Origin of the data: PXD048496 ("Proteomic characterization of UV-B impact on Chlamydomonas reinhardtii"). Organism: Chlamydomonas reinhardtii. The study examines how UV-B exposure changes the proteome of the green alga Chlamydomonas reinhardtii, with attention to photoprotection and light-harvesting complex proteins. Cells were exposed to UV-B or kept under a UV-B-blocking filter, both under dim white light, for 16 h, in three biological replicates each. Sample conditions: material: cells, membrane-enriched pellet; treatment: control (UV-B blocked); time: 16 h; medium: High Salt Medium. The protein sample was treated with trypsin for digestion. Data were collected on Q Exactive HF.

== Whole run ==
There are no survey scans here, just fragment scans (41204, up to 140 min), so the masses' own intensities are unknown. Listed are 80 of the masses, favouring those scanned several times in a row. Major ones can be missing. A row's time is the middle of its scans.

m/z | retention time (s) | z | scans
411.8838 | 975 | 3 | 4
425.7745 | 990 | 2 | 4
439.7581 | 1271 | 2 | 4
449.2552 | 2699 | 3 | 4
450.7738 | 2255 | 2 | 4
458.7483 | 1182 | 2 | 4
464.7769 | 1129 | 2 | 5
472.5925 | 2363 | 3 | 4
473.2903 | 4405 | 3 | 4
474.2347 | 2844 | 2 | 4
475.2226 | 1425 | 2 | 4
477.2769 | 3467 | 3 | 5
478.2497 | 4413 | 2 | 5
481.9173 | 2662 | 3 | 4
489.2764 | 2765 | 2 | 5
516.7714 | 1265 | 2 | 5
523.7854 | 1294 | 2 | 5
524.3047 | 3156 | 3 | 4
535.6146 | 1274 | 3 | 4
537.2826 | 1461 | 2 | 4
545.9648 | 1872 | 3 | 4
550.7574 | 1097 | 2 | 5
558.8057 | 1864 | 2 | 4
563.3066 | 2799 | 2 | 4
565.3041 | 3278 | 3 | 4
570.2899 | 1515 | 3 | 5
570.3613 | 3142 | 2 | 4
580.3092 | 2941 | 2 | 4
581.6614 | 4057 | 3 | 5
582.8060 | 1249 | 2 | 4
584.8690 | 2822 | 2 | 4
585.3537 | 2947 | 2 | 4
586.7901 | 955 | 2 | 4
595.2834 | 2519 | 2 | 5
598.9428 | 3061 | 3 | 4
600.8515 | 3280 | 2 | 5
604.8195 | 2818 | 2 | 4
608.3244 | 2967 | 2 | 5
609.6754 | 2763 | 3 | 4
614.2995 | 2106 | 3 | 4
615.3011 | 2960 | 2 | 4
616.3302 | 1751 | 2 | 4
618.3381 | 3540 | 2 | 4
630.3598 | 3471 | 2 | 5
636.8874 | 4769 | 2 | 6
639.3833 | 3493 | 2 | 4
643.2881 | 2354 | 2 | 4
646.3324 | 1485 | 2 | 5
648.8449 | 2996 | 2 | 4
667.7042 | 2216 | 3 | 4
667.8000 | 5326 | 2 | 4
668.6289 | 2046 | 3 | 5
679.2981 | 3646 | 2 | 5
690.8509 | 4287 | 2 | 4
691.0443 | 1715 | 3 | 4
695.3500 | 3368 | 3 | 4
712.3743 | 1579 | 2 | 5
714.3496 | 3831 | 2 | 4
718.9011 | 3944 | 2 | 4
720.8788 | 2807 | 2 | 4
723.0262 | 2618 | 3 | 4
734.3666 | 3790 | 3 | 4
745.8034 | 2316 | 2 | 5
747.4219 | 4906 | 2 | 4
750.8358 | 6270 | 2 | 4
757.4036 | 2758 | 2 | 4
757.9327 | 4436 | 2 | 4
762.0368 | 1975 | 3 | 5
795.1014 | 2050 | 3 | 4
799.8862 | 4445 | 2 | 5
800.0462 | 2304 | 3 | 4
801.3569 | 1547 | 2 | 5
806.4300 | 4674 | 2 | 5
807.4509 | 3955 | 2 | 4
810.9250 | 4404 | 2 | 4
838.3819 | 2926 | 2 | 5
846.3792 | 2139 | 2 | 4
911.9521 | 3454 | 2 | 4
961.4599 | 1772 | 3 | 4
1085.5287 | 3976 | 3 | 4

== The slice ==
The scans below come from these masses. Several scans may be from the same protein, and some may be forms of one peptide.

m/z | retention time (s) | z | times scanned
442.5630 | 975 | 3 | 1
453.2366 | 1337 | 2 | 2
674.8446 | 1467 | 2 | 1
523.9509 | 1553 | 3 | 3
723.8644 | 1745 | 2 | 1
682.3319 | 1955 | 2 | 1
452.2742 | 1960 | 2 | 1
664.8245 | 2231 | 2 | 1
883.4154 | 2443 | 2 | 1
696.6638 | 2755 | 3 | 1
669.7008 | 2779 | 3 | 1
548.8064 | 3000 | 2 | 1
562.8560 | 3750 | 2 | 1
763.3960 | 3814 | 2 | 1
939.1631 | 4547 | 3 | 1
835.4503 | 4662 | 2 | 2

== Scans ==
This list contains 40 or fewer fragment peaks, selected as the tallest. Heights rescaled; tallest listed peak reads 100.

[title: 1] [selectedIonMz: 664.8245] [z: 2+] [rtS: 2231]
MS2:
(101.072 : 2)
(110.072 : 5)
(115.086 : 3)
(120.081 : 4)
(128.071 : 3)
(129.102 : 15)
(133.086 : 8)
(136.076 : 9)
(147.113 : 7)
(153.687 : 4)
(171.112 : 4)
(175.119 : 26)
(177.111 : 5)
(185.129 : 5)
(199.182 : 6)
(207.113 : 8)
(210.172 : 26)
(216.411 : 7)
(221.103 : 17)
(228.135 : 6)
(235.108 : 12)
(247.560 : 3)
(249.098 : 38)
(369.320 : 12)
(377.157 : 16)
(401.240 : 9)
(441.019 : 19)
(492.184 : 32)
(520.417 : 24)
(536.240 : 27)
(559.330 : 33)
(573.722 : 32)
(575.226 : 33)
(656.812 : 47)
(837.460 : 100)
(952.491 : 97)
Rank 1: (pyro)-QHQDTVLWYR
Probability correct: 90%
Labelled peaks: [(175.119, "y(1)"), (837.460, "y(6)"), (952.491, "y(7)"), (249.098, "b(2)"), (377.157, "b(3)"), (492.184, "b(4)"), (575.226, "b(5)-H2O"), (221.103, "a(2)"), (101.072, "imm. Q"), (110.072, "imm. H"), (136.076, "imm. Y")]

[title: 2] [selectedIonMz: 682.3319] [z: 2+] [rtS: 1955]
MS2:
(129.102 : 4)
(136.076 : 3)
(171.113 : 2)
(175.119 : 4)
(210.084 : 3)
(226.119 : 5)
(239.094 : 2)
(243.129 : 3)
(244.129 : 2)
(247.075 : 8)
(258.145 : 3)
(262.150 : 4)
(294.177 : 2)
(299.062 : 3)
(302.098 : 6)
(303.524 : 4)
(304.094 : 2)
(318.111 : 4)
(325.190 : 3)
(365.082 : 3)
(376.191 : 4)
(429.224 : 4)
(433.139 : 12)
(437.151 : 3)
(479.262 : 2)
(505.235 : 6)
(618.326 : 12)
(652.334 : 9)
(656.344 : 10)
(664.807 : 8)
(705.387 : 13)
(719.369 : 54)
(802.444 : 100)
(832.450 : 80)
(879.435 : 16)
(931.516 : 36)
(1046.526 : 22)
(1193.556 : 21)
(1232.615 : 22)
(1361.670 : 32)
Rank 1: MDADVLTIENSR
Probability correct: 99%
Labelled peaks: [(175.119, "y(1)"), (262.150, "y(2)"), (376.191, "y(3)"), (505.235, "y(4)"), (618.326, "y(5)"), (719.369, "y(6)"), (832.450, "y(7)"), (931.516, "y(8)"), (1232.615, "y(11)"), (247.075, "b(2)"), (318.111, "b(3)"), (433.139, "b(4)"), (302.098, "internal DAD")]

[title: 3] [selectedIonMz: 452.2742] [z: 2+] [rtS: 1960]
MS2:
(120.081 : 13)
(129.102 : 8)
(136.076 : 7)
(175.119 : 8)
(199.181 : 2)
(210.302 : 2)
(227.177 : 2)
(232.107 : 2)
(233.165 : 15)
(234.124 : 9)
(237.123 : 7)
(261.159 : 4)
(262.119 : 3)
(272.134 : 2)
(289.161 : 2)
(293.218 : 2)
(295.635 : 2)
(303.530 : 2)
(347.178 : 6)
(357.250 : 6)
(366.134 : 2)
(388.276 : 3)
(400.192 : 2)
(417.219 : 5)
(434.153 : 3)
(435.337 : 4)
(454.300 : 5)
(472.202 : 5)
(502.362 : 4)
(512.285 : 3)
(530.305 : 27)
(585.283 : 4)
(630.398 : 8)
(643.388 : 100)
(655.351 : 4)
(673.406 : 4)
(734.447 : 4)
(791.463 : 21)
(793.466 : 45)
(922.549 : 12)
Rank 1: FILLQNR
Probability correct: 99%
Labelled peaks: [(175.119, "y(1)"), (289.161, "y(2)"), (417.219, "y(3)"), (530.305, "y(4)"), (643.388, "y(5)"), (261.159, "b(2)"), (272.134, "y(2)-NH3"), (400.192, "y(3)-NH3"), (233.165, "a(2)"), (199.181, "internal IL-CO"), (227.177, "internal IL"), (120.081, "imm. F")]

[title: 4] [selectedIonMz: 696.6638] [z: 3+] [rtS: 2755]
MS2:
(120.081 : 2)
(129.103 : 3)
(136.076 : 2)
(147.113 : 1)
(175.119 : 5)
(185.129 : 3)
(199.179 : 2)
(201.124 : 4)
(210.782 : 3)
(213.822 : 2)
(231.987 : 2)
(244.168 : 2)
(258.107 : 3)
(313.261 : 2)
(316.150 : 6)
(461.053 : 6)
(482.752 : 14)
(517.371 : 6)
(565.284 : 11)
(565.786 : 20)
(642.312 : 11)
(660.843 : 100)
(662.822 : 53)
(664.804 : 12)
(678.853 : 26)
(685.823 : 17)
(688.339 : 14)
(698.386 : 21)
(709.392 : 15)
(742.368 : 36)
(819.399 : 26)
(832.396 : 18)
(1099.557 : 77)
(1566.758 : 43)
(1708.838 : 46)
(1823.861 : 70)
Rank 1: SLDAAM(ox)LSGFDNYDQIRR
Probability correct: 90%
Labelled peaks: [(175.119, "y(1)"), (482.752, "y(7)²⁺"), (642.312, "y(10)²⁺"), (685.823, "y(11)²⁺"), (742.368, "y(12)²⁺"), (201.124, "b(2)"), (316.150, "b(3)"), (1566.758, "y(13)-CH4SO"), (1708.838, "y(15)-CH4SO"), (1823.861, "y(16)-CH4SO"), (120.081, "imm. F"), (136.076, "imm. Y")]

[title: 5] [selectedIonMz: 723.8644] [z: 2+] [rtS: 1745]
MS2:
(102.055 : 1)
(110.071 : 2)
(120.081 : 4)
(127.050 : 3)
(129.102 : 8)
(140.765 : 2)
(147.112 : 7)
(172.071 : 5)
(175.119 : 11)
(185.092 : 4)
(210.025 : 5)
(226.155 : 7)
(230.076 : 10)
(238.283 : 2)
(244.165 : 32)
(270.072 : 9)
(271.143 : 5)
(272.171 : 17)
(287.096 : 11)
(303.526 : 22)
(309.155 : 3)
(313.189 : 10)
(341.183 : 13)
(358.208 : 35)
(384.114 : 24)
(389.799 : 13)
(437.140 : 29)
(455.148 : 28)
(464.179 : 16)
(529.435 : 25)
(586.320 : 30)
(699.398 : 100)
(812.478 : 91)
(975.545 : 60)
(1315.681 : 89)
Rank 1: GNDGGAYIIEVNPK
Probability correct: 99%
Labelled peaks: [(147.112, "y(1)"), (244.165, "y(2)"), (358.208, "y(3)"), (586.320, "y(5)"), (699.398, "y(6)"), (812.478, "y(7)"), (975.545, "y(8)"), (172.071, "b(2)"), (287.096, "b(3)"), (129.102, "y(1)-H2O"), (226.155, "y(2)-H2O"), (341.183, "y(3)-NH3"), (270.072, "b(3)-NH3"), (384.114, "b(5)-NH3"), (455.148, "b(6)-NH3"), (230.076, "internal ND"), (102.055, "imm. E")]

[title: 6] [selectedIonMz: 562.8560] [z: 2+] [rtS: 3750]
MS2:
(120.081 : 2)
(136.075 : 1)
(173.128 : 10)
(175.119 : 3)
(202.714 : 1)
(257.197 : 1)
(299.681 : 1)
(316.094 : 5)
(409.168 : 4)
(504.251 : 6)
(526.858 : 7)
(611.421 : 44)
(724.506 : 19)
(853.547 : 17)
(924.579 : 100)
Rank 1: TVAELPLIIR
Probability correct: 99%
Labelled peaks: [(175.119, "y(1)"), (611.421, "y(5)"), (724.506, "y(6)"), (853.547, "y(7)"), (924.579, "y(8)"), (173.128, "a(2)")]

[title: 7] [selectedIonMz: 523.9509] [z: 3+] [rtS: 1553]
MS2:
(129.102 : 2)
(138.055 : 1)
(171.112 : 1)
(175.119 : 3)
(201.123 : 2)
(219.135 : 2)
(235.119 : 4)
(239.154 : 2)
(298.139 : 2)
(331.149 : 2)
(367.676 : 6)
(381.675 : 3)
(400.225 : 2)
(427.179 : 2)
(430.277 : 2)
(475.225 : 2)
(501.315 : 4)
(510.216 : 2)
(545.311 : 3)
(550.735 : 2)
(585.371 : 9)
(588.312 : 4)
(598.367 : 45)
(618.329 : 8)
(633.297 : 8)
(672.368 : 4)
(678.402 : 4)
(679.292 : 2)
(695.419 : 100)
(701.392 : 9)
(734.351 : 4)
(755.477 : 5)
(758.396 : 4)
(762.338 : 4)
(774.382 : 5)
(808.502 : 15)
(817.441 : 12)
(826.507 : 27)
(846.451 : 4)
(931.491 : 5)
Rank 1: TPEAEPHLPPALAAR
Probability correct: 90%
Labelled peaks: [(175.119, "y(1)"), (430.277, "y(4)"), (501.315, "y(5)"), (598.367, "y(6)"), (695.419, "y(7)"), (808.502, "y(8)"), (762.338, "b(7)"), (381.675, "b(7)²⁺"), (510.216, "b(5)-H2O"), (618.329, "b(12)-H2O²⁺"), (171.112, "a(2)"), (734.351, "a(7)"), (235.119, "internal PH"), (298.139, "internal PEA"), (427.179, "internal PEAE")]

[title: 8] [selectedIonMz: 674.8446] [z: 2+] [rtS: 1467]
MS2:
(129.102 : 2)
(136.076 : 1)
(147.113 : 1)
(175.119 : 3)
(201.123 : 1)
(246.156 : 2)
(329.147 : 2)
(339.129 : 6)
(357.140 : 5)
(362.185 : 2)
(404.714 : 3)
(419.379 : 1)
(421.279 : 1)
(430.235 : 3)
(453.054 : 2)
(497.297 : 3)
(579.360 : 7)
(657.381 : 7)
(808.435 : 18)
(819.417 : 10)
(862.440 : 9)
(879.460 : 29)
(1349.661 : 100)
Rank 1: (pyro)-QSGTLANDLYRK
Probability correct: 90%
Labelled peaks: [(147.113, "y(1)"), (579.360, "y(4)"), (808.435, "y(6)"), (404.714, "y(6)²⁺"), (879.460, "y(7)"), (357.140, "b(4)"), (129.102, "y(1)-H2O"), (862.440, "y(7)-NH3"), (339.129, "b(4)-H2O"), (329.147, "a(4)"), (136.076, "imm. Y")]

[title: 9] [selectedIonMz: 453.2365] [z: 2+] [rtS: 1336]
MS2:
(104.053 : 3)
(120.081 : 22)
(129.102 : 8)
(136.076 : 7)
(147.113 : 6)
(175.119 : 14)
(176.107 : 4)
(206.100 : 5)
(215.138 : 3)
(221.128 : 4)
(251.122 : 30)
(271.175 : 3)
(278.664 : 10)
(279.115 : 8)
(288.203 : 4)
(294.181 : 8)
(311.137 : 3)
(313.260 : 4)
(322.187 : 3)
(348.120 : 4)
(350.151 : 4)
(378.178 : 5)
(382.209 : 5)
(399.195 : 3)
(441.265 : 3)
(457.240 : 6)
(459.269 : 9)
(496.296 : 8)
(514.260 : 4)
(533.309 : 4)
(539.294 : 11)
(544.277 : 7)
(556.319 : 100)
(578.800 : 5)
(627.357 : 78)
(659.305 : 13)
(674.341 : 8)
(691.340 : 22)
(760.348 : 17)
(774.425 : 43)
Rank 1: MFAPGNLR
Probability correct: 99%
Labelled peaks: [(175.119, "y(1)"), (288.203, "y(2)"), (459.269, "y(4)"), (556.319, "y(5)"), (278.664, "y(5)²⁺"), (627.357, "y(6)"), (774.425, "y(7)"), (279.115, "b(2)"), (350.151, "b(3)"), (271.175, "y(2)-NH3"), (539.294, "y(5)-NH3"), (251.122, "a(2)"), (382.209, "internal PGNL"), (104.053, "imm. M"), (120.081, "imm. F")]

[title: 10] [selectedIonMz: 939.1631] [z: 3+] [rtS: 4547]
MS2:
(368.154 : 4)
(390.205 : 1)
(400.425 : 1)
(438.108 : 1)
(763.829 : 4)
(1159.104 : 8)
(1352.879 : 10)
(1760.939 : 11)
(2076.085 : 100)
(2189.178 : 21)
Rank 1: EQQLQLPAFPTTTIGSFPQTAEVRR
Probability correct: 60%
Labelled peaks: [(1760.939, "y(16)"), (2076.085, "y(19)"), (2189.178, "y(20)"), (1159.104, "y(21)²⁺"), (368.154, "b(3)-H2O")]

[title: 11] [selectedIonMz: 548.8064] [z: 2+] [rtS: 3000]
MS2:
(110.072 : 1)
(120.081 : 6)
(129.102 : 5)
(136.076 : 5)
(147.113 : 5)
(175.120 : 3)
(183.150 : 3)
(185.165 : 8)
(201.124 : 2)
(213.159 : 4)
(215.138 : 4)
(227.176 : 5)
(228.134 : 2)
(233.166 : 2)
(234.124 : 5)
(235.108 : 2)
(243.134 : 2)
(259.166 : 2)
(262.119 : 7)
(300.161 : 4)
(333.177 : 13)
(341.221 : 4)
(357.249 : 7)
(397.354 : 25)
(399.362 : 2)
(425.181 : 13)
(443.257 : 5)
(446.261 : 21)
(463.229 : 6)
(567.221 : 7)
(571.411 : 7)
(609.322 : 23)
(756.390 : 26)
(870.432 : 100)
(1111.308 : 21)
Rank 1: LINFYLGEK
Probability correct: 99%
Labelled peaks: [(147.113, "y(1)"), (333.177, "y(3)"), (446.261, "y(4)"), (609.322, "y(5)"), (756.390, "y(6)"), (870.432, "y(7)"), (227.176, "b(2)"), (341.221, "b(3)"), (129.102, "y(1)-H2O"), (228.134, "internal IN"), (234.124, "internal NF-CO"), (262.119, "internal NF"), (425.181, "internal NFY"), (120.081, "imm. F"), (136.076, "imm. Y")]

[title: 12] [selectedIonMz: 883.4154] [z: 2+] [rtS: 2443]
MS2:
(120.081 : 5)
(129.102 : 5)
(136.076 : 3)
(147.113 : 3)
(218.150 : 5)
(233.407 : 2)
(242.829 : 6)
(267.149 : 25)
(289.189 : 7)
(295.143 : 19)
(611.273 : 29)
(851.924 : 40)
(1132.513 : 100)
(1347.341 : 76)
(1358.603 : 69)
Rank 1: FFLPEGSEDSPEAAAAK
Probability correct: 90%
Labelled peaks: [(147.113, "y(1)"), (218.150, "y(2)"), (289.189, "y(3)"), (1132.513, "y(12)"), (1358.603, "y(14)"), (295.143, "b(2)"), (129.102, "y(1)-H2O"), (267.149, "a(2)"), (120.081, "imm. F")]

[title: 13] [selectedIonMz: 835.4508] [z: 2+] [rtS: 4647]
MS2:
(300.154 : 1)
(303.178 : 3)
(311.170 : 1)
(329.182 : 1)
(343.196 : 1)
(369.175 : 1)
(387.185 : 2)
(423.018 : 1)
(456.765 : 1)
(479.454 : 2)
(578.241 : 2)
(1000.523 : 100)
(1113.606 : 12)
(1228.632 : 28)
Rank 1: AVSALDIPILVC(cam)DQR
Probability correct: 90%
Labelled peaks: [(303.178, "y(2)"), (1000.523, "y(8)"), (1113.606, "y(9)"), (1228.632, "y(10)"), (329.182, "b(4)"), (311.170, "b(4)-H2O"), (300.154, "internal ALD"), (387.185, "internal SALD")]

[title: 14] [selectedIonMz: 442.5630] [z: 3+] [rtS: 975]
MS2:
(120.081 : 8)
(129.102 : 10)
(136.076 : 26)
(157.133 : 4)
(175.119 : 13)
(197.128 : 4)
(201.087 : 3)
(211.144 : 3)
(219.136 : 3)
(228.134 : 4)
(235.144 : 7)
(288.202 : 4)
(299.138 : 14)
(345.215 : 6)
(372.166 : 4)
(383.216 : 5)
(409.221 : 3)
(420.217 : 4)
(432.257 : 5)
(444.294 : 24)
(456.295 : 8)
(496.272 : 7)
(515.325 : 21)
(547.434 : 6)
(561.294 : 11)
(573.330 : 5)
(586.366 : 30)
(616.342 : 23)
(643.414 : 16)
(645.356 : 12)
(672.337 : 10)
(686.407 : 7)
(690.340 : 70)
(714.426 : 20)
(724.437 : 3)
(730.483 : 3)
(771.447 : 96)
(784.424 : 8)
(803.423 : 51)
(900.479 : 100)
Rank 1: YYVPIEEKER
Probability correct: 99%
Labelled peaks: [(175.119, "y(1)"), (432.257, "y(3)"), (561.294, "y(4)"), (690.340, "y(5)"), (803.423, "y(6)"), (900.479, "y(7)"), (672.337, "y(5)-H2O"), (299.138, "a(2)"), (197.128, "internal VP"), (211.144, "internal PI"), (136.076, "imm. Y")]

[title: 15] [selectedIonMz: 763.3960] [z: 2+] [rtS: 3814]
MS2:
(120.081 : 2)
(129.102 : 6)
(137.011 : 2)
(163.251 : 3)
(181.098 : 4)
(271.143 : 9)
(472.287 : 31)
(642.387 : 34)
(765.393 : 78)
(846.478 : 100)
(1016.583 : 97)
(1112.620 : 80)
Rank 1: YQM(ox)AGLGFGLPLSR
Probability correct: 90%
Labelled peaks: [(472.287, "y(4)"), (642.387, "y(6)"), (846.478, "y(8)"), (1016.583, "y(10)"), (120.081, "imm. F")]

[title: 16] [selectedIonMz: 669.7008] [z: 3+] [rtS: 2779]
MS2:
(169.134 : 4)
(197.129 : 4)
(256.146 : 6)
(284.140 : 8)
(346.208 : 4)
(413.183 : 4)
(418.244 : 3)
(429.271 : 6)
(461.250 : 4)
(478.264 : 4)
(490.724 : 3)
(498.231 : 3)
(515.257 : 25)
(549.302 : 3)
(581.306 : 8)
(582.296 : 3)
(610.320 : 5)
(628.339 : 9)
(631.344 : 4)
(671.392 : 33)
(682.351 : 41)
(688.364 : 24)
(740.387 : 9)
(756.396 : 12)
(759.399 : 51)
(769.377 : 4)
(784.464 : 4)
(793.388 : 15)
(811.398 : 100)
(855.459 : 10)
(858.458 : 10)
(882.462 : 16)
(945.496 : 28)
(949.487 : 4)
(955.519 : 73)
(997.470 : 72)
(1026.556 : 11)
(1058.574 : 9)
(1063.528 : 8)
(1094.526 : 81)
Rank 1: AELQLAGGAAVAPVAGGVEAAGK
Probability correct: 90%
Labelled peaks: [(346.208, "y(4)"), (631.344, "y(7)"), (688.364, "y(8)"), (759.399, "y(9)"), (858.458, "y(10)"), (955.519, "y(11)"), (478.264, "y(11)²⁺"), (1026.556, "y(12)"), (740.387, "b(8)"), (882.462, "b(10)")]

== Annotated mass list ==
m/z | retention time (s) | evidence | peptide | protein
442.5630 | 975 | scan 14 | YYVPIEEKER | AP complex subunit sigma (A8I7J8)
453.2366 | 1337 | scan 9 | MFAPGNLR | CSBP
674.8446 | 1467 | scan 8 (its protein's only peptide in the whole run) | (pyro)-QSGTLANDLYRK | Uncharacterized protein (A0A2K3DXJ8) (rests on one peptide)
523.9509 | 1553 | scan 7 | TPEAEPHLPPALAAR | 5-methyltetrahydropteroyltriglutamate--homocysteine S-methyltransferase (A8JH37)
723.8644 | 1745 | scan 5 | GNDGGAYIIEVNPK | PDZ domain-containing protein (A0A2K3E6S5)
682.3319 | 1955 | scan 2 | MDADVLTIENSR | 5-methyltetrahydropteroyltriglutamate--homocysteine S-methyltransferase (A8JH37)
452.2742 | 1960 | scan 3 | FILLQNR | AP complex subunit sigma (A8I7J8)
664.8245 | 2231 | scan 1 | (pyro)-QHQDTVLWYR | Intraflagellar transport protein 80 (A5Z0S9)
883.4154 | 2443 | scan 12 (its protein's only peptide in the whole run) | FFLPEGSEDSPEAAAAK | Vacuolar protein sorting-associated protein 51 homolog (A0A2K3DCK6) (rests on one peptide)
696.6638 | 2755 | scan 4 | SLDAAM(ox)LSGFDNYDQIRR | PDZ domain-containing protein (A0A2K3E6S5)
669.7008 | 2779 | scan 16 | AELQLAGGAAVAPVAGGVEAAGK | 5-methyltetrahydropteroyltriglutamate--homocysteine S-methyltransferase (A8JH37)
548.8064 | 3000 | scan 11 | LINFYLGEK | CSBP
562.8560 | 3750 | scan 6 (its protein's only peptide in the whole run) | TVAELPLIIR | Uncharacterized protein (A8IZH9) (rests on one peptide)
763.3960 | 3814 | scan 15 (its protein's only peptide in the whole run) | YQM(ox)AGLGFGLPLSR | pdk (rests on one peptide)
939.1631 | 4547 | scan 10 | EQQLQLPAFPTTTIGSFPQTAEVRR (uncertain) | 5-methyltetrahydropteroyltriglutamate--homocysteine S-methyltransferase (A8JH37), if the peptide is right
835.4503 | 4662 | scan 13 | AVSALDIPILVC(cam)DQR | CSBP

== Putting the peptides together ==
- Scans 2, 7 and 16: 3 peptides of 5-methyltetrahydropteroyltriglutamate--homocysteine S-methyltransferase (CHLRE_03g180750v5, A8JH37). These scans cover residues 355-369, 676-687 and 775-797 of its 815 residues. Scan 10 may belong here too.
- Scans 3 and 14: 2 peptides of AP complex subunit sigma (CHLRE_07g324600v5, A8I7J8). These scans cover residues 4-10 and 19-28 of its 143 residues.
- Scans 4 and 5: 2 peptides of PDZ domain-containing protein (CHLRE_01g031100v5, A0A2K3E6S5). These scans cover residues 88-101 and 272-289 of its 334 residues.
- Scans 9, 11 and 13: 3 peptides of Sedoheptulose-1,7-bisphosphatase, chloroplastic (CSBP, P46284). These scans cover residues 256-263, 274-282 and 344-358 of its 389 residues.